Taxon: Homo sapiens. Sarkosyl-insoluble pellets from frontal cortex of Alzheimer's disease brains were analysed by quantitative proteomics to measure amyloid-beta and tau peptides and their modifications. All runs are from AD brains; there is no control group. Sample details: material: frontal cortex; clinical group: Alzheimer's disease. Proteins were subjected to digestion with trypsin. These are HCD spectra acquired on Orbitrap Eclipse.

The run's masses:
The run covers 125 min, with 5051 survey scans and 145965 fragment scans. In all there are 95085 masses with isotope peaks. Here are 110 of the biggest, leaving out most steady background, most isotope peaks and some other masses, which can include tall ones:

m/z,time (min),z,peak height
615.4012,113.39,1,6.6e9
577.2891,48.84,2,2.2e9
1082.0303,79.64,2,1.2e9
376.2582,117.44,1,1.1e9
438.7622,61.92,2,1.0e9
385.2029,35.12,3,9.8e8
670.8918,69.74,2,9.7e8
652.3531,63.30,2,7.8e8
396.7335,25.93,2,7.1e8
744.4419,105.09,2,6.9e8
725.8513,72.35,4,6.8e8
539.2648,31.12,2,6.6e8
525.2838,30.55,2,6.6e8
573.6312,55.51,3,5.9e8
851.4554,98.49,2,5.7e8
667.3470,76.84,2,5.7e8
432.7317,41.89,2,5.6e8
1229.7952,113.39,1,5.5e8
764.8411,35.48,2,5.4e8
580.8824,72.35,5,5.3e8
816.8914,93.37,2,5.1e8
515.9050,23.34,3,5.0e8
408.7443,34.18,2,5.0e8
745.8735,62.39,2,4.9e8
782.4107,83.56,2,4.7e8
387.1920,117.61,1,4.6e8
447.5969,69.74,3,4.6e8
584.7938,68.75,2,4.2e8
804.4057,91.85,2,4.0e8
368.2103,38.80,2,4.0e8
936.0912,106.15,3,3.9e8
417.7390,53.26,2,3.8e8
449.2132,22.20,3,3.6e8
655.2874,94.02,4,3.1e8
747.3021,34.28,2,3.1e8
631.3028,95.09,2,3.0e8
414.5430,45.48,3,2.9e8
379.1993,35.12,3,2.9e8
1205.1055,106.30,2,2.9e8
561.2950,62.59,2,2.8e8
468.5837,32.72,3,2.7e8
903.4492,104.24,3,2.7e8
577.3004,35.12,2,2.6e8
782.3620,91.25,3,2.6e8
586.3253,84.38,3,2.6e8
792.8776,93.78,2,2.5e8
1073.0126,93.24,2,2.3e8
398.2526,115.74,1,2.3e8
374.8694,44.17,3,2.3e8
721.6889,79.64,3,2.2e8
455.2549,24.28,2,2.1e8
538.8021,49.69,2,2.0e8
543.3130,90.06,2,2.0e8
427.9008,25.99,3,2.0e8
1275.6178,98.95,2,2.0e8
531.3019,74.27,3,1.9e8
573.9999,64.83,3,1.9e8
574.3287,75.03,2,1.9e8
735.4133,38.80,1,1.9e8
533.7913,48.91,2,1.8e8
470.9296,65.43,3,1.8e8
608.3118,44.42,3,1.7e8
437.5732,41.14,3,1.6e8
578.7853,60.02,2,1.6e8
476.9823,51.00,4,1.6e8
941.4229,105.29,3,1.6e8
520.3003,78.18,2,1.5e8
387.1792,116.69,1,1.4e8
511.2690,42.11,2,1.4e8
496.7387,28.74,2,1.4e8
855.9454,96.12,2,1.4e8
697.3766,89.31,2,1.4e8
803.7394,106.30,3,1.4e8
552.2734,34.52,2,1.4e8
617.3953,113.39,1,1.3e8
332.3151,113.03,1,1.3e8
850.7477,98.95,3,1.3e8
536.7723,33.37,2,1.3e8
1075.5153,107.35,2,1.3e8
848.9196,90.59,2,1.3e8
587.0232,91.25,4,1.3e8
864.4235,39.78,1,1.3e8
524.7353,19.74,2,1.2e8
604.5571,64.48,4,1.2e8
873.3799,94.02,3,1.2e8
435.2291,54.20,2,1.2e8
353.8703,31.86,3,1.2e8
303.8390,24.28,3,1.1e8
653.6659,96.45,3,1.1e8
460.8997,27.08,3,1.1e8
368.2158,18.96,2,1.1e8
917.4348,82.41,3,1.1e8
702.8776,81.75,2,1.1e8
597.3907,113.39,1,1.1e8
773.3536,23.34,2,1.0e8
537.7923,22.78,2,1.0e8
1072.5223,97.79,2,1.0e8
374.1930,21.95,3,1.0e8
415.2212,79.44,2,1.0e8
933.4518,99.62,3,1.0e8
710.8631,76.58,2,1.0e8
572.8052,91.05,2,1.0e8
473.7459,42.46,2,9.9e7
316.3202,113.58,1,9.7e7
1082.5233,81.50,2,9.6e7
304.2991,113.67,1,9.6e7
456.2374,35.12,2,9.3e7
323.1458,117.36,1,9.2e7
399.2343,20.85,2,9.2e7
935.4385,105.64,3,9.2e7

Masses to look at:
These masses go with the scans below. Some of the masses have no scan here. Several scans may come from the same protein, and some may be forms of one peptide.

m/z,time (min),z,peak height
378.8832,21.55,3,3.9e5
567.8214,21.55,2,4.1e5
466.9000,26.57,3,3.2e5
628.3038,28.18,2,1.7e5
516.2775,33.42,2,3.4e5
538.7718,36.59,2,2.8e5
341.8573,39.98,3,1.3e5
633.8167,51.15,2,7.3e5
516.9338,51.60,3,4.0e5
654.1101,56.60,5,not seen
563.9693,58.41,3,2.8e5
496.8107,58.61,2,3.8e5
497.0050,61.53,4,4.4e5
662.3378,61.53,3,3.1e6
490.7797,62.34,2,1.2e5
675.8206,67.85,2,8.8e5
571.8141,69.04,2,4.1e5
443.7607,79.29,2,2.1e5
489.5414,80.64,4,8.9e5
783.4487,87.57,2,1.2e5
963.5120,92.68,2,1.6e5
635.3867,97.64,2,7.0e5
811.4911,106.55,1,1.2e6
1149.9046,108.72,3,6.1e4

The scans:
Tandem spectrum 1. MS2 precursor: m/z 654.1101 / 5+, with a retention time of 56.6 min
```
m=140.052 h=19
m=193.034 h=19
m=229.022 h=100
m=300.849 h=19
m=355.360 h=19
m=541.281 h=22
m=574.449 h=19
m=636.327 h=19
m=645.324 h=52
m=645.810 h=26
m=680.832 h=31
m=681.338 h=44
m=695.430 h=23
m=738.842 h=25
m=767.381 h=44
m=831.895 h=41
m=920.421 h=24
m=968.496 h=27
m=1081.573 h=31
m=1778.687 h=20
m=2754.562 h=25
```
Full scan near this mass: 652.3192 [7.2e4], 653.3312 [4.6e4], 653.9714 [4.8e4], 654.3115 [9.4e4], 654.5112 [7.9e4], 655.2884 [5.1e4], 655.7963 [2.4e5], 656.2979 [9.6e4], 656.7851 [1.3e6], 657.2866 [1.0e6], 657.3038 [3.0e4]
Suggested sequence: GPAEEEKRPLAPEEEEDAGC[+57.0215]RDLESLSPR
How sure: 60%
Close rivals: n/a
Protein: Protein FAM131B (FAM131B, Q86XD5), if the peptide is right
Assignments:
645.32  y11^2
680.83  y12^2
767.38  b14^2
831.90  b15^2
681.34  y12^2+i

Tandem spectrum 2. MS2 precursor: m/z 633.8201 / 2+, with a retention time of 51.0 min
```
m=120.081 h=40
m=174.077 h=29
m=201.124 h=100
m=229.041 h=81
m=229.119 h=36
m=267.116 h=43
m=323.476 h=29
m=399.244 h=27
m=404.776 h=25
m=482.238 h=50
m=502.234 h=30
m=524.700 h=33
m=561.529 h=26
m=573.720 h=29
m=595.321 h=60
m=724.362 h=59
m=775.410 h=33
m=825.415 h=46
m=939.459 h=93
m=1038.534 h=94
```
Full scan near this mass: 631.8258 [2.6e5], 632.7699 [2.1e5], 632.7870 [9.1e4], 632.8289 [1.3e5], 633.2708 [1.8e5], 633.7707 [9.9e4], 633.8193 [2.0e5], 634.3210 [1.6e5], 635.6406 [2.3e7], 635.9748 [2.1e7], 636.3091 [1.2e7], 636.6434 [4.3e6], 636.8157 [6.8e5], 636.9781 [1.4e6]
Suggested sequence: EVVNTELGSYR
How sure: 99%
Close rivals: n/a
Protein: Calmodulin-binding transcription activator 1 (CAMTA1, Q9Y6Y1)
Assignments:
482.24  y4
595.32  y5
724.36  y6
825.42  y7
939.46  y8
1038.53  y9
229.12  b2
201.12  a2

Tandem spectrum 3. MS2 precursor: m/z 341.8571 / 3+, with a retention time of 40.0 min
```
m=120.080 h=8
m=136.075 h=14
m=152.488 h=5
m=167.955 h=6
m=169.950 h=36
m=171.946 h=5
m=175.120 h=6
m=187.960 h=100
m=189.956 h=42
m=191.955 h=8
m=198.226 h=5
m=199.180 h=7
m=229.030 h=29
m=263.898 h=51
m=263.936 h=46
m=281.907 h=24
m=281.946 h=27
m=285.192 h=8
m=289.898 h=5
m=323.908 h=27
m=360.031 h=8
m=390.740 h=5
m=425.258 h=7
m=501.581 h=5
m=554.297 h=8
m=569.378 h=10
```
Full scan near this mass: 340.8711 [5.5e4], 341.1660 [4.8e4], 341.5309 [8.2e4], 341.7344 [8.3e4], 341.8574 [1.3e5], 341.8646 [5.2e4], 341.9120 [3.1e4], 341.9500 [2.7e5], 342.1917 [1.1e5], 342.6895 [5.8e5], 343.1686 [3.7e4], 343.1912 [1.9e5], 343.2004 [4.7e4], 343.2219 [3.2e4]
Suggested sequence: GGELLEHIR
How sure: 90%
Close rivals: n/a
Protein: Ribosomal protein S6 kinase alpha-4 (RPS6KA4, O75676)
Assignments:
175.12  y1
425.26  y3
554.30  y4
390.74  y6^2

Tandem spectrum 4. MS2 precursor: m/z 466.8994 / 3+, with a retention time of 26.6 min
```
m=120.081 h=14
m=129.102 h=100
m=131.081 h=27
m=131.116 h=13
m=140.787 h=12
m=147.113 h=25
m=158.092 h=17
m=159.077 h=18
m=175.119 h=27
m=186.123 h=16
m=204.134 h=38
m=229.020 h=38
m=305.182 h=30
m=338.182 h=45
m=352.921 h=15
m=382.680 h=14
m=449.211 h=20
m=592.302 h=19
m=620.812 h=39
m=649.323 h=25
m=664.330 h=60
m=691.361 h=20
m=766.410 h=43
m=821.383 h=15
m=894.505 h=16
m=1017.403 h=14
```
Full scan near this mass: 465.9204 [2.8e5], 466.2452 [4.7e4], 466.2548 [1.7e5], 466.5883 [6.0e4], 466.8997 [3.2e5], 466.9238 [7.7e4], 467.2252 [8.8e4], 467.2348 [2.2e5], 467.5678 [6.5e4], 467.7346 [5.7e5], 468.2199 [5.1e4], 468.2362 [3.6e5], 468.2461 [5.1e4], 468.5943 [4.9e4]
Suggested sequence: ASGSSDKGGSFLTGK
How sure: 99%
Close rivals: n/a
Protein: WD repeat-containing protein 7 (WDR7, Q9Y4E6)
Assignments:
147.11  y1
204.13  y2
305.18  y3
766.41  y8
894.51  y9
592.30  y12^2
620.81  y13^2
664.33  y14^2
159.08  b2
129.10  y1-H2O
186.12  y2-H2O
131.08  a2
120.08  imm(F)

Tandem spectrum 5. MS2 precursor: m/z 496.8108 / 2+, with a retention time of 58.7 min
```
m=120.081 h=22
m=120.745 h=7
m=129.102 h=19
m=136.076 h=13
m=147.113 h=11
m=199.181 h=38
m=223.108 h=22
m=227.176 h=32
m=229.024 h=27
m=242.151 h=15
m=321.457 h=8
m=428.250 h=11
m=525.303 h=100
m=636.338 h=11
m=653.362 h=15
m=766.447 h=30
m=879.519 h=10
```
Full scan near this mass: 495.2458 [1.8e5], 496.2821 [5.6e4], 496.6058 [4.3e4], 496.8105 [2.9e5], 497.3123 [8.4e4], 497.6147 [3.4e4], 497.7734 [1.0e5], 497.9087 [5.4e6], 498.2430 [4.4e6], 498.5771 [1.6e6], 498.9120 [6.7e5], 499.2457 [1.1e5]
Suggested sequence: LLLQPPSPK
How sure: 99%
Close rivals: n/a
Protein: WD repeat-containing protein 7 (WDR7, Q9Y4E6)
Assignments:
147.11  y1
428.25  y4
525.30  y5
653.36  y6
766.45  y7
227.18  b2
129.10  y1-H2O
636.34  y6-NH3
199.18  a2
242.15  internal-LQ

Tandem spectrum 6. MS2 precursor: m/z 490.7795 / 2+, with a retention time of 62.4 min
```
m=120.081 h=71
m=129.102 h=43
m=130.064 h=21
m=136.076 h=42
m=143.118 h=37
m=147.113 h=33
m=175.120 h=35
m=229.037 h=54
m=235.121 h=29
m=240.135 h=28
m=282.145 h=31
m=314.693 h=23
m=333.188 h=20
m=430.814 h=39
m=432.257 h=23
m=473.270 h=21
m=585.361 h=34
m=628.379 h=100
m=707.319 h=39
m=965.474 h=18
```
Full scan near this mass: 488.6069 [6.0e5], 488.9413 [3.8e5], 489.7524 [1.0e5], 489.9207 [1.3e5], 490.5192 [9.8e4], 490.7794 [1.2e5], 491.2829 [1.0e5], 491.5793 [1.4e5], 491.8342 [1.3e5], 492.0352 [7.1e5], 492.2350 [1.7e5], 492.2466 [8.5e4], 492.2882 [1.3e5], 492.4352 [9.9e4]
Suggested sequence: [-17.0265]-QVAAPVVSAR
How sure: 99%
Close rivals: n/a
Protein: WD repeat-containing protein 7 (WDR7, Q9Y4E6)
Assignments:
175.12  y1
333.19  y3
432.26  y4
628.38  y6
314.69  y6^2
282.15  b3
240.14  internal-AAP

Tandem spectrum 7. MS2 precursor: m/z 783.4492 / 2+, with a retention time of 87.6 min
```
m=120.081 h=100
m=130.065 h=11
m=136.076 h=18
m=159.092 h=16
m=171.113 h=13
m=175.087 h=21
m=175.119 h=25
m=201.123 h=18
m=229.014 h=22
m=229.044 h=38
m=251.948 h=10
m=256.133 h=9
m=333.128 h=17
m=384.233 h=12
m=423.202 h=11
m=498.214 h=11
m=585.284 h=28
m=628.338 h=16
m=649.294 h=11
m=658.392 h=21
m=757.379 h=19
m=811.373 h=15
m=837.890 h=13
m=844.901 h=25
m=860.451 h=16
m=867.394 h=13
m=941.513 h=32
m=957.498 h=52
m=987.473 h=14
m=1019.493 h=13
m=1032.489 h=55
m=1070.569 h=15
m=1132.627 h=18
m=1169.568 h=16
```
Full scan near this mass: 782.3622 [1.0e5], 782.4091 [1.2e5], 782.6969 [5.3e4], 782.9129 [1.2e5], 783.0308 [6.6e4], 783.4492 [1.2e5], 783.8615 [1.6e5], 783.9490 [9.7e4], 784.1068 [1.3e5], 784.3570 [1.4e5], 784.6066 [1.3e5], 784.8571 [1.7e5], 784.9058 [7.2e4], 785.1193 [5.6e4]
Suggested sequence: LLPTALSLEEPNIR
How sure: 90%
Close rivals: n/a
Protein: Calmodulin-binding transcription activator 1 (CAMTA1, Q9Y6Y1)
Assignments:
175.12  y1
628.34  y5
757.38  y6
957.50  y8
1070.57  y9
384.23  y3-H2O

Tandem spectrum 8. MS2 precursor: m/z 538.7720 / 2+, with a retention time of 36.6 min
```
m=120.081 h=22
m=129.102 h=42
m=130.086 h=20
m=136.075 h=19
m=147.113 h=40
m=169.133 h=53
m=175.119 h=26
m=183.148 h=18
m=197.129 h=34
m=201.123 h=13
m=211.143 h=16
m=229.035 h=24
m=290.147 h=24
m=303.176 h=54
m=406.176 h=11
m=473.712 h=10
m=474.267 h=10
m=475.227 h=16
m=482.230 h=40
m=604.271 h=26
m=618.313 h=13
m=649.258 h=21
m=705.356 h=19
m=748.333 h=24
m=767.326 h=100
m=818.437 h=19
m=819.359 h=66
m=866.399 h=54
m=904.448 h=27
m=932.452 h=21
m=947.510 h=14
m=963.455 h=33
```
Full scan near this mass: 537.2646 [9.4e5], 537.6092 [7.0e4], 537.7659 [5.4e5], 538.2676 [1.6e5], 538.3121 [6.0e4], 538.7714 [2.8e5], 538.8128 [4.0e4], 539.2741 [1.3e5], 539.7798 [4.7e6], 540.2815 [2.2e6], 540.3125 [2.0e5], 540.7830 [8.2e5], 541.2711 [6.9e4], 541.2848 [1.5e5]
Suggested sequence: IPVYEGDQR
How sure: 99%
Close rivals: n/a
Protein: Metal transporter CNNM1 (CNNM1, Q9NRU3)
Assignments:
175.12  y1
303.18  y2
475.23  y4
604.27  y5
767.33  y6
866.40  y7
963.46  y8
482.23  y8^2
211.14  b2
473.71  y8-NH3^2
183.15  a2
169.13  internal-PV-CO
197.13  internal-PV
136.08  imm(Y)

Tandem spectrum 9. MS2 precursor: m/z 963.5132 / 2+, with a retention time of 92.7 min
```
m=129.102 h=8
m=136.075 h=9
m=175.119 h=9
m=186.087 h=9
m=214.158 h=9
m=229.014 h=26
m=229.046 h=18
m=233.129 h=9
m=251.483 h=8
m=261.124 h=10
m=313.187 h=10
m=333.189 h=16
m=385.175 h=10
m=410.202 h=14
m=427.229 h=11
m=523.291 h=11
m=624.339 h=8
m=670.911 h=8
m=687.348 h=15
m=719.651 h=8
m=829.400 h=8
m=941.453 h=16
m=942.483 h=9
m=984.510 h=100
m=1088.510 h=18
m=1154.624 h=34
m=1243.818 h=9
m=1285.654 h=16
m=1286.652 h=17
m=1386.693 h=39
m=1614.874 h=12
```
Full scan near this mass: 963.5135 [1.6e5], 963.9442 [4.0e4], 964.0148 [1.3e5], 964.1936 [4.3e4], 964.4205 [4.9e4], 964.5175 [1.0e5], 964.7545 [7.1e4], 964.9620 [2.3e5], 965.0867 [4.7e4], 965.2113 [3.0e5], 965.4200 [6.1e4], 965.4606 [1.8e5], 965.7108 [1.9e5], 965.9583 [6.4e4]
Suggested sequence: QLANITMGLPLSPAADSAR
How sure: 99%
Close rivals: n/a
Protein: WD repeat-containing protein 7 (WDR7, Q9Y4E6)
Assignments:
175.12  y1
333.19  y3
687.35  y7
984.51  y10
1154.62  y12
1285.65  y13
1386.69  y14
313.19  b3
427.23  b4
410.20  b4-NH3
523.29  b5-NH3
624.34  b6-NH3
214.16  a2
186.09  internal-AN
1286.65  y13+i

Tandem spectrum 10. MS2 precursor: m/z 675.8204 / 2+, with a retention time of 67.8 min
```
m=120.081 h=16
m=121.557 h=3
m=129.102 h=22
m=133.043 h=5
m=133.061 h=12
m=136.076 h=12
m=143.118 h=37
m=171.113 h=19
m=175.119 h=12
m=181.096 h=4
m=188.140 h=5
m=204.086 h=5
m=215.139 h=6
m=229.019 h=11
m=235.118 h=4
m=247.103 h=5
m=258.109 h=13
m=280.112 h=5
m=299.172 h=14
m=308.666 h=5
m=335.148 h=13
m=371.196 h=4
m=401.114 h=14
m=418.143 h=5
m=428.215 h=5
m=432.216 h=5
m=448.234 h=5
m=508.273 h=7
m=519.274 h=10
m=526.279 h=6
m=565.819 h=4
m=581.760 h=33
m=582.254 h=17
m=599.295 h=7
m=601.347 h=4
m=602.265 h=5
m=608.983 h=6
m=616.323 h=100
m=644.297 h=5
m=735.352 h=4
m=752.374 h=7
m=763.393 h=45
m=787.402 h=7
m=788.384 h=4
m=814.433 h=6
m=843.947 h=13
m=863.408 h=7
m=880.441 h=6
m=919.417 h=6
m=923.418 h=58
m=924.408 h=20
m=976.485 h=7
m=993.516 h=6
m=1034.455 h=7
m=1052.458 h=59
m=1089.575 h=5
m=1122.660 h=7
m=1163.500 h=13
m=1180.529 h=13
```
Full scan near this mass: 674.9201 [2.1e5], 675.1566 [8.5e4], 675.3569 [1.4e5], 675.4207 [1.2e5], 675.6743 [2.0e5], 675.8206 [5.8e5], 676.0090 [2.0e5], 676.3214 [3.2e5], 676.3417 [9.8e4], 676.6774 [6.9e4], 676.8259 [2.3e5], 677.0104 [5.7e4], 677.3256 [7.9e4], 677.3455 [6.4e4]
Suggested sequence: GLQEC[+57.0215]FPAIC[+57.0215]R
How sure: 99%
Close rivals: n/a
Protein: WD repeat-containing protein 7 (WDR7, Q9Y4E6)
Assignments:
175.12  y1
335.15  y2
448.23  y3
519.27  y4
616.32  y5
308.67  y5^2
763.39  y6
923.42  y7
1052.46  y8
1180.53  y9
171.11  b2
299.17  b3
428.22  b4
599.30  y5-NH3
1034.46  y8-H2O
1163.50  y9-NH3
581.76  y9-H2O^2
582.25  y9-NH3^2
143.12  a2
258.11  internal-QE
371.20  internal-LQE
120.08  imm(F)
133.04  imm(C(cam))

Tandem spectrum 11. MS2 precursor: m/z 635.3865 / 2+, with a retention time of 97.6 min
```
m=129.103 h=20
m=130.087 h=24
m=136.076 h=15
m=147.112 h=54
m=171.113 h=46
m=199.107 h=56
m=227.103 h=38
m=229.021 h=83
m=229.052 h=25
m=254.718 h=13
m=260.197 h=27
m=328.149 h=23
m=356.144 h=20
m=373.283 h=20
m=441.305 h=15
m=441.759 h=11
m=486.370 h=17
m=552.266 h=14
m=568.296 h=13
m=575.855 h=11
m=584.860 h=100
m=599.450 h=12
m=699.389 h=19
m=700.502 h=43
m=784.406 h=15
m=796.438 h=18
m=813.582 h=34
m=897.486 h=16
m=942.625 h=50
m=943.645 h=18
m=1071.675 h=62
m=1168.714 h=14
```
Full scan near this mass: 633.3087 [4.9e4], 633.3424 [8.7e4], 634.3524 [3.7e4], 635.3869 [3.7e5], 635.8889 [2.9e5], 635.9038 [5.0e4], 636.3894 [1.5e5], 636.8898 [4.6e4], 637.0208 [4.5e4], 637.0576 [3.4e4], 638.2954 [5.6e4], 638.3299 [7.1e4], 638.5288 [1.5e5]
Suggested sequence: TPEELTLLLIK
How sure: 99%
Close rivals: n/a
Protein: Isoform 6 of Pleckstrin homology domain-containing family A member 5 (PLEKHA5, Q9HAU0-6) (or a close relative)
Assignments:
147.11  y1
260.20  y2
373.28  y3
486.37  y4
599.45  y5
700.50  y6
813.58  y7
942.63  y8
1071.68  y9
1168.71  y10
584.86  y10^2
199.11  b2
328.15  b3
784.41  b7
897.49  b8
129.10  y1-H2O
130.09  y1-NH3
575.86  y10-H2O^2
552.27  b5-H2O
171.11  a2
227.10  internal-PE
356.14  internal-PEE
441.31  internal-LTLL

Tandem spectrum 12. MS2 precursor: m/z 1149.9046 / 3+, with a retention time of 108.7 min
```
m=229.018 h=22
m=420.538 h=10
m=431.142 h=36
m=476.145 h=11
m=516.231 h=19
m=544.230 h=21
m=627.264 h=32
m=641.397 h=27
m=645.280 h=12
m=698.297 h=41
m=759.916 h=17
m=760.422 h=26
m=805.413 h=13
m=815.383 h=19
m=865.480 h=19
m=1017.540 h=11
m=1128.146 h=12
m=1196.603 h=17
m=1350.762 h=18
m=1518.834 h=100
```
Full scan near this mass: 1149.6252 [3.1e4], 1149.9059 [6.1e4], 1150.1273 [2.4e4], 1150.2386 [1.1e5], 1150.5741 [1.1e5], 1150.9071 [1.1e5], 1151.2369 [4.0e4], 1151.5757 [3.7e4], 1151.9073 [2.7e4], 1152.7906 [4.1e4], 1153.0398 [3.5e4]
Suggested sequence: C[+39.9949]VMGITAVEILNAC[+57.0215]DEAVPAAVDSLSHPAVNLK
How sure: 35%
Close rivals: n/a
Protein: WD repeat-containing protein 7 (WDR7, Q9Y4E6), if the peptide is right
Assignments:
641.40  y6
865.48  y8
1350.76  y13
1518.83  y15
759.92  y15^2
431.14  b4
544.23  b5
645.28  b6
815.38  b8
627.26  b6-H2O
698.30  b7-H2O
516.23  a5
476.15  internal-AC[+57.0215]DE
760.42  y15^2+i

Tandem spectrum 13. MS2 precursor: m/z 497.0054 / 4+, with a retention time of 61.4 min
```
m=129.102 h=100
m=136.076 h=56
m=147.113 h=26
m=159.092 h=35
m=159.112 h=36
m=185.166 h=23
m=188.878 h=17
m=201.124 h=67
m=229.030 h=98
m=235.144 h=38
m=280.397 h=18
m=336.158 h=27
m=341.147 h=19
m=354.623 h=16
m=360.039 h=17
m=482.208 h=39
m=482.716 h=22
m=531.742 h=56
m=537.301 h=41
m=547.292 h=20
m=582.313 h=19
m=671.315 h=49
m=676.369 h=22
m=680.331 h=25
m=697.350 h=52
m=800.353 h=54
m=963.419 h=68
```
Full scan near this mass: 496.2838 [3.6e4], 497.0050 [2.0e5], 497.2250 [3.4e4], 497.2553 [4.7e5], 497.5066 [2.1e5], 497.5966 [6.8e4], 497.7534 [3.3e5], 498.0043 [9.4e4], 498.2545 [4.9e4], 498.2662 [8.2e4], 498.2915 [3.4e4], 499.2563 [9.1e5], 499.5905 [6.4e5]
Suggested sequence: DIKPENLLVYEHQDGSK
How sure: 90%
Close rivals: n/a
Protein: Serine/threonine-protein kinase DCLK1 (DCLK1, O15075)
Assignments:
147.11  y1
671.32  y6
336.16  y6^2
800.35  y7
963.42  y8
482.21  y8^2
531.74  y9^2
697.35  b6
129.10  y1-H2O
680.33  b6-NH3
201.12  a2
341.15  internal-PEN
136.08  imm(Y)

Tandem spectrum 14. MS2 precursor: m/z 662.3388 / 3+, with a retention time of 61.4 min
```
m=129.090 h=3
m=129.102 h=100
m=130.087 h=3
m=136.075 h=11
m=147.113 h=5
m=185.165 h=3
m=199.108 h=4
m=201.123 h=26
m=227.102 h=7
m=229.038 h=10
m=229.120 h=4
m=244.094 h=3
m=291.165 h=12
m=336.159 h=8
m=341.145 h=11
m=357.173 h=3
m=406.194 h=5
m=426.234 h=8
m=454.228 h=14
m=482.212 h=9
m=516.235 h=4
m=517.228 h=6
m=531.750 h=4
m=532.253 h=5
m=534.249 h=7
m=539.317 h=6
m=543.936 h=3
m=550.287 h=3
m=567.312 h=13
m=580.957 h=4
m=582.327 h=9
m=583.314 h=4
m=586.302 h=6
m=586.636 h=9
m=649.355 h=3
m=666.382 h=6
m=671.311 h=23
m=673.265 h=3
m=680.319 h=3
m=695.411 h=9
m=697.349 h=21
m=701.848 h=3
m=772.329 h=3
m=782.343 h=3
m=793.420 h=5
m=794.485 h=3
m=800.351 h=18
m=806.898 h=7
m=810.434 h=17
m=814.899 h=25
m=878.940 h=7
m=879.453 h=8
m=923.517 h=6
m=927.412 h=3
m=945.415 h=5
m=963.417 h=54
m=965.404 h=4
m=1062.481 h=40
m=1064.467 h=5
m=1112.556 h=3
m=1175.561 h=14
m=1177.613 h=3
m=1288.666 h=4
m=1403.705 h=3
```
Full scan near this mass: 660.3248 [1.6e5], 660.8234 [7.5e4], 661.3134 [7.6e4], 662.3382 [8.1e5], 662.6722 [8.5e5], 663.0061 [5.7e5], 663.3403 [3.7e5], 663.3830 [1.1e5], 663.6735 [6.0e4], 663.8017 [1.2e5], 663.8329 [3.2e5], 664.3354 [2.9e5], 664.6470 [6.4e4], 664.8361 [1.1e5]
Same neutral mass as scan 13, in a different charge state and at about the same time. The peaks in common include that scan's b6, y1, y6, y6^2, y7, y8, y8^2 and y9^2.
Suggested sequence: DIKPENLLVYEHQDGSK
How sure: 99%
Close rivals: n/a
Protein: Serine/threonine-protein kinase DCLK1 (DCLK1, O15075)
Assignments:
147.11  y1
291.17  y3
406.19  y4
534.25  y5
671.31  y6
336.16  y6^2
800.35  y7
963.42  y8
482.21  y8^2
1062.48  y9
531.75  y9^2
1175.56  y10
1288.67  y11
701.85  y12^2
814.90  y14^2
878.94  y15^2
586.30  y15^3
229.12  b2
583.31  b5
697.35  b6
810.43  b7
923.52  b8
129.10  y1-H2O
130.09  y1-NH3
516.24  y5-H2O
517.23  y5-NH3
782.34  y7-H2O
945.42  y8-H2O
680.32  b6-NH3
793.42  b7-NH3
201.12  a2
199.11  internal-PE-CO
227.10  internal-PE
244.09  internal-EN
341.15  internal-PEN
454.23  internal-PENL
567.31  internal-PENLL
666.38  internal-PENLLV
136.08  imm(Y)
532.25  y9^2+i
586.64  y15^3+i

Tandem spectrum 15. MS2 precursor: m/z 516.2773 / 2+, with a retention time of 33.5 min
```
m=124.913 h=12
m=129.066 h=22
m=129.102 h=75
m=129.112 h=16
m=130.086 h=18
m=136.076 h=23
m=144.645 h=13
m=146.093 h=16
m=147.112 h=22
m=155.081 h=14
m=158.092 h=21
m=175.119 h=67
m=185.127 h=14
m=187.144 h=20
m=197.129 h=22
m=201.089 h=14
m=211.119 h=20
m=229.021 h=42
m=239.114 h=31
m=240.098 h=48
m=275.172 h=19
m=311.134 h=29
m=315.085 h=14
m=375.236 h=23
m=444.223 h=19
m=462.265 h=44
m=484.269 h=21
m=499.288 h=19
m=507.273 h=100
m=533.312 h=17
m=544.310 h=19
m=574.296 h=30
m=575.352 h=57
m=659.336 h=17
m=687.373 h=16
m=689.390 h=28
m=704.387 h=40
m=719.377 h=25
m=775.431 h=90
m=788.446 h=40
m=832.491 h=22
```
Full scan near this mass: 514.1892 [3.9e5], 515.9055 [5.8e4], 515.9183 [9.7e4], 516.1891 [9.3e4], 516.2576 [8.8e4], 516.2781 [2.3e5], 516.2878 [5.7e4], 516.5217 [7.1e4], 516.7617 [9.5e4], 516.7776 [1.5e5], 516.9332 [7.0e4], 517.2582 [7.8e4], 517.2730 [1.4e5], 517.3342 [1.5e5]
Suggested sequence: QQAELSSIR
How sure: 99%
Close rivals: n/a
Protein: Isoform 6 of Pleckstrin homology domain-containing family A member 5 (PLEKHA5, Q9HAU0-6) (or a close relative)
Assignments:
175.12  y1
375.24  y3
462.27  y4
575.35  y5
704.39  y6
775.43  y7
158.09  y1-NH3
687.37  y6-NH3
239.11  b2-H2O
240.10  b2-NH3
311.13  b3-NH3
507.27  prec-H2O^2
201.09  internal-AE
129.11  imm(R)

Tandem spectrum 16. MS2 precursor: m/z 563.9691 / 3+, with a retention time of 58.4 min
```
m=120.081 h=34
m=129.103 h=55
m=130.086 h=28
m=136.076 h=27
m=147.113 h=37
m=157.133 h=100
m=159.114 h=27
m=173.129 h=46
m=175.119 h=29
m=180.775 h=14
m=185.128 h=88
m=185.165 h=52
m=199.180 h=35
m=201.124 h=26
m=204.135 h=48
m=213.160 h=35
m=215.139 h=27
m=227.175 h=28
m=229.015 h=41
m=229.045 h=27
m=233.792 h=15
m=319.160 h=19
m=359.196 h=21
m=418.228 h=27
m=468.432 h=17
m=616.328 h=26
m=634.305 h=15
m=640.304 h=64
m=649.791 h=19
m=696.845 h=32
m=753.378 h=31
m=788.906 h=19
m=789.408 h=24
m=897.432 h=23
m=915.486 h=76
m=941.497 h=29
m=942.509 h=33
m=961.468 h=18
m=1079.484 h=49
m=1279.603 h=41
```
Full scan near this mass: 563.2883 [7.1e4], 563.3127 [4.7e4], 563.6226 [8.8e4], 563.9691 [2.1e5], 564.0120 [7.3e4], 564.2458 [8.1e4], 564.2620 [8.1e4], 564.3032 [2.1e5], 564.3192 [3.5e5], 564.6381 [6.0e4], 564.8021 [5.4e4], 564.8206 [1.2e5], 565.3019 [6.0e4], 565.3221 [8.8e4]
Suggested sequence: IALITVSDKDTDVN[+0.9840]GK
How sure: 99%
Close rivals: n/a
Protein: Protocadherin-9 (PCDH9, Q9HC56)
Assignments:
147.11  y1
204.14  y2
319.16  y3
418.23  y4
634.31  y6
1079.48  y10
1279.60  y12
640.30  y12^2
696.85  y13^2
788.91  y15^2
185.13  b2
129.10  y1-H2O
130.09  y1-NH3
157.13  a2
173.13  internal-TV-CO
199.18  internal-LI-CO
201.12  internal-TV
215.14  internal-IT
227.18  internal-LI
789.41  y15^2+i

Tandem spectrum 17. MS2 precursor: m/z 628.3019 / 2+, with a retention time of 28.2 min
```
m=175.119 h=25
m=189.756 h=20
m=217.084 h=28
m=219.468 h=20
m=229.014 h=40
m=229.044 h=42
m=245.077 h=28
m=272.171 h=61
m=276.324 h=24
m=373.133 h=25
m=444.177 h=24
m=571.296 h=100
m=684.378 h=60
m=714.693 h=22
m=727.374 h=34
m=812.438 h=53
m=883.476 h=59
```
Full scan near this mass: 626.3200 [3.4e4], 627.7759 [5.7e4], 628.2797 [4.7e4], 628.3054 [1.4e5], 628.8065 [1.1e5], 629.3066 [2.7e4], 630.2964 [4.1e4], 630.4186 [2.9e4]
Suggested sequence: DEQAQLGQNPR
How sure: 99%
Close rivals: n/a
Protein: Calmodulin-binding transcription activator 1 (CAMTA1, Q9Y6Y1)
Assignments:
175.12  y1
272.17  y2
571.30  y5
684.38  y6
812.44  y7
883.48  y8
245.08  b2
373.13  b3
444.18  b4
217.08  a2

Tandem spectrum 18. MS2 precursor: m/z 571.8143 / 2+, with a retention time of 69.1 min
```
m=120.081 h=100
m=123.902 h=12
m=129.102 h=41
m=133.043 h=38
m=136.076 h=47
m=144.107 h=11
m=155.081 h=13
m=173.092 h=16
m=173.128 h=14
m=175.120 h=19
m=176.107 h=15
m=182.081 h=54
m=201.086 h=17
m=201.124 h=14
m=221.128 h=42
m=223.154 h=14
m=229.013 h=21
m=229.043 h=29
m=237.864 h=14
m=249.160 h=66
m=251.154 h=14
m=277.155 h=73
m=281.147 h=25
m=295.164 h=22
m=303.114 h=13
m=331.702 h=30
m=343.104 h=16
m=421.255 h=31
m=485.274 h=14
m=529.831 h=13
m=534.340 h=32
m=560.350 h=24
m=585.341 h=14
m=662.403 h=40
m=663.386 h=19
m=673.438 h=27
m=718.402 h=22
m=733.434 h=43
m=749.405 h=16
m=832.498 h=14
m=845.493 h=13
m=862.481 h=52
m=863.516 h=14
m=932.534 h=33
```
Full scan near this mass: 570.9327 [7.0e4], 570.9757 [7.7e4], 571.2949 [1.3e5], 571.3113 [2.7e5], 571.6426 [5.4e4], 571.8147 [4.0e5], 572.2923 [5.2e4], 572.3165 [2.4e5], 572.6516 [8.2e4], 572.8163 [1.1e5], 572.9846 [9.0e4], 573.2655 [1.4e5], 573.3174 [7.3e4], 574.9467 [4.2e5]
Suggested sequence: HIAVLQAEVY
How sure: 99%
Close rivals: n/a
Protein: Golgi-associated PDZ and coiled-coil motif-containing protein (GOPC, Q9HD26)
Assignments:
182.08  y1
281.15  y2
251.15  b2
421.26  b4
534.34  b5
662.40  b6
331.70  b6^2
733.43  b7
862.48  b8
223.15  a2
136.08  imm(Y)

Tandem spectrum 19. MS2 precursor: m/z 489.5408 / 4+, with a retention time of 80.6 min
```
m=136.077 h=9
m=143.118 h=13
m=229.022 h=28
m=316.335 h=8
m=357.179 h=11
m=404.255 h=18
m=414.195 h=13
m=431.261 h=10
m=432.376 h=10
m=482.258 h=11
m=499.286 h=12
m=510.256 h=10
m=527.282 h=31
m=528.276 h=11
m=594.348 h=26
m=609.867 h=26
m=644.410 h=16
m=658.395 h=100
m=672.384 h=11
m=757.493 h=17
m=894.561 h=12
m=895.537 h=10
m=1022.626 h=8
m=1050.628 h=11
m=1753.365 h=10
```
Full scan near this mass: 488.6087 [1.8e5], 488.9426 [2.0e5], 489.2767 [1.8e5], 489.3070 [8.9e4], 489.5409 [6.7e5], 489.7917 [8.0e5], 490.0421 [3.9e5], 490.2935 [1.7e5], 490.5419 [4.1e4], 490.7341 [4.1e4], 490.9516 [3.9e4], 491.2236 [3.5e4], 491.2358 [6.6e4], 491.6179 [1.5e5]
Suggested sequence: AVENLIPPVQHILLDRK
How sure: 99%
Close rivals: n/a
Protein: WD repeat-containing protein 7 (WDR7, Q9Y4E6)
Assignments:
644.41  y5
757.49  y6
894.56  y7
1022.63  y8
609.87  y10^2
658.40  y11^2
414.20  b4
527.28  b5
510.26  b5-NH3
143.12  a2
499.29  a5
357.18  internal-ENL
672.38  internal-PPVQHI

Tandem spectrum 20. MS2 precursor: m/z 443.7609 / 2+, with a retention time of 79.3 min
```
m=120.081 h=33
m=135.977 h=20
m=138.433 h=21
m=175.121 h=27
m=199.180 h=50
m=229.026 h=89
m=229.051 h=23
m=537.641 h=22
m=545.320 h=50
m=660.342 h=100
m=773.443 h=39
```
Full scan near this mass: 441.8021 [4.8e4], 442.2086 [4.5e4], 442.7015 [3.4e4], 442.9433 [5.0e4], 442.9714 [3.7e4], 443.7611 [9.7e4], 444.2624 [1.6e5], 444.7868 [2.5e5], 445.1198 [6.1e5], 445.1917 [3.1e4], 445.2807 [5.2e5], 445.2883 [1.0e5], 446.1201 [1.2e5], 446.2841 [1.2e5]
Suggested sequence: LLDWALR
How sure: 98%
Close rivals: n/a
Protein: Metal transporter CNNM1 (CNNM1, Q9NRU3)
Assignments:
175.12  y1
545.32  y4
660.34  y5
773.44  y6
199.18  a2

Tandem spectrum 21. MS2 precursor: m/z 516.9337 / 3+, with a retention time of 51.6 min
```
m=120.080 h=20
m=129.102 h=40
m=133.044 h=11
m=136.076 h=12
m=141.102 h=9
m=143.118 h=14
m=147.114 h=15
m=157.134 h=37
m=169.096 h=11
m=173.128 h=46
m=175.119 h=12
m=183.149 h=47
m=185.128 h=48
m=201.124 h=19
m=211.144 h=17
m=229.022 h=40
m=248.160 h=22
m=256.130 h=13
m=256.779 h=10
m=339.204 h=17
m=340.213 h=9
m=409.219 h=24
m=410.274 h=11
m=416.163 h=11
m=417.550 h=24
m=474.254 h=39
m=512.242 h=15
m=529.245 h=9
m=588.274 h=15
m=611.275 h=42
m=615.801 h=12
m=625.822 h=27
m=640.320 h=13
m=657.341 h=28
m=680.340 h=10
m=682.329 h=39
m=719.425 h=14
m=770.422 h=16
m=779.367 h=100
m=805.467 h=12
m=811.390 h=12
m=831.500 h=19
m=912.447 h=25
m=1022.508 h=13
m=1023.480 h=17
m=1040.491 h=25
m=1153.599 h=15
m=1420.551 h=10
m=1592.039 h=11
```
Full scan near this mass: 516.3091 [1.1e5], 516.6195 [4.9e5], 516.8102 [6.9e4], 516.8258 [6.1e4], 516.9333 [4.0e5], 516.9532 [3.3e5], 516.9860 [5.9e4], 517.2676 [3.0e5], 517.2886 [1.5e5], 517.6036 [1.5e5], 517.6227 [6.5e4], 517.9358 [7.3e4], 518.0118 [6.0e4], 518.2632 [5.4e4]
Suggested sequence: KLPASC[+57.0215]LPASDSFR
How sure: 99%
Close rivals: n/a
Protein: WD repeat-containing protein 7 (WDR7, Q9Y4E6)
Assignments:
175.12  y1
409.22  y3
611.28  y5
779.37  y7
410.27  b4
657.34  b6
770.42  b7
640.32  b6-NH3
256.13  internal-PAS
529.25  internal-PASC[+57.0215]L
120.08  imm(F)
133.04  imm(C(cam))

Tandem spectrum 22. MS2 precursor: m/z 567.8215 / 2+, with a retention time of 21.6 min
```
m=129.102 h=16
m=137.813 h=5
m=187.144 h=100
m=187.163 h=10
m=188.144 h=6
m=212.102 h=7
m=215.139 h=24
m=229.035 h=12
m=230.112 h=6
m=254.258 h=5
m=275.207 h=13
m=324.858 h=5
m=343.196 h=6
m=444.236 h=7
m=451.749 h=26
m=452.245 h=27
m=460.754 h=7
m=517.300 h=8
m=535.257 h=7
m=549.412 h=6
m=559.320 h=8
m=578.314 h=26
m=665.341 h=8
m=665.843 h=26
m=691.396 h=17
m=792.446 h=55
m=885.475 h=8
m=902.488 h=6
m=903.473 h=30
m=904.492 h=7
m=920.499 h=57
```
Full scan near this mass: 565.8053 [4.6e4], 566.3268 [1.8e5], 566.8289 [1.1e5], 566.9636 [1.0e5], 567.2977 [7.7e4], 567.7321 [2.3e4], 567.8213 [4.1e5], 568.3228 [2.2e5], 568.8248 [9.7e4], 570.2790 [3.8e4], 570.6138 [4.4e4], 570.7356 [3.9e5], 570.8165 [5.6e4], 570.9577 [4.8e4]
Suggested sequence: TLQTLSSEKK
How sure: 99%
Close rivals: n/a
Protein: Serine/threonine-protein kinase DCLK1 (DCLK1, O15075)
Assignments:
275.21  y2
578.31  y5
691.40  y6
792.45  y7
920.50  y8
460.75  y8^2
517.30  y9^2
215.14  b2
343.20  b3
129.10  y1-H2O
902.49  y8-H2O
903.47  y8-NH3
451.75  y8-H2O^2
452.25  y8-NH3^2
187.14  a2
212.10  internal-QT-H2O
230.11  internal-QT

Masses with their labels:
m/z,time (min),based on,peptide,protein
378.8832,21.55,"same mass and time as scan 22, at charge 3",TLQTLSSEKK,DCLK1
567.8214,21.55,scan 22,TLQTLSSEKK,DCLK1
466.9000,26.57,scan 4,ASGSSDKGGSFLTGK,WDR7
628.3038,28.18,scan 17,DEQAQLGQNPR,CAMTA1
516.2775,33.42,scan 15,QQAELSSIR,PLEKHA5 (or a close relative)
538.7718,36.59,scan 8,IPVYEGDQR,CNNM1
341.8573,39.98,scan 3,GGELLEHIR,RPS6KA4
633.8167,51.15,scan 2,EVVNTELGSYR,CAMTA1
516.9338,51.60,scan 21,KLPASC[+57.0215]LPASDSFR,WDR7
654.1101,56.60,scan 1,GPAEEEKRPLAPEEEEDAGC[+57.0215]RDLESLSPR (uncertain),"FAM131B, if the peptide is right"
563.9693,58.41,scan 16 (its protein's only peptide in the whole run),IALITVSDKDTDVN[+0.9840]GK,PCDH9 (rests on one peptide)
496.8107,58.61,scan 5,LLLQPPSPK,WDR7
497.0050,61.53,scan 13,DIKPENLLVYEHQDGSK,DCLK1
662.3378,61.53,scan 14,DIKPENLLVYEHQDGSK,DCLK1
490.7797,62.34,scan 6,[-17.0265]-QVAAPVVSAR,WDR7
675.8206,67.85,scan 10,GLQEC[+57.0215]FPAIC[+57.0215]R,WDR7
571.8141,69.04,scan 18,HIAVLQAEVY,GOPC
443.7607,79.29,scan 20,LLDWALR,CNNM1
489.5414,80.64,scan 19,AVENLIPPVQHILLDRK,WDR7
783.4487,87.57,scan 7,LLPTALSLEEPNIR,CAMTA1
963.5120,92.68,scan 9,QLANITMGLPLSPAADSAR,WDR7
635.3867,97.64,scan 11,TPEELTLLLIK,PLEKHA5 (or a close relative)
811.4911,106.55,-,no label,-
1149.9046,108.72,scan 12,C[+39.9949]VMGITAVEILNAC[+57.0215]DEAVPAAVDSLSHPAVNLK (only a guess),"WDR7, if the peptide is right"

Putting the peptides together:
- Scans 2, 7 and 17: 3 peptides of Calmodulin-binding transcription activator 1 (CAMTA1, Q9Y6Y1). These scans cover residues 1169-1179, 1260-1273 and 1368-1378 of its 1673 residues.
- Scans 4, 5, 6, 9, 10, 19 and 21: 7 peptides of WD repeat-containing protein 7 (WDR7, Q9Y4E6). These scans cover residues 284-297, 303-319, 723-737, 949-958, 1182-1190, 1235-1253 and 1345-1355 of its 1490 residues. Scan 12 may belong here too.
- Scans 8 and 20: 2 peptides of Metal transporter CNNM1 (CNNM1, Q9NRU3). These scans cover residues 379-385 and 464-472 of its 951 residues.
- Scans 11 and 15: 2 peptides of Isoform 6 of Pleckstrin homology domain-containing family A member 5 (PLEKHA5, Q9HAU0-6). These scans cover residues 621-631 and 635-643 of its 1282 residues. Each could also come from a close relative.
- Scans 13, 14 and 22: 2 peptides of Serine/threonine-protein kinase DCLK1 (DCLK1, O15075). These scans cover residues 46-55 and 511-527 of its 740 residues.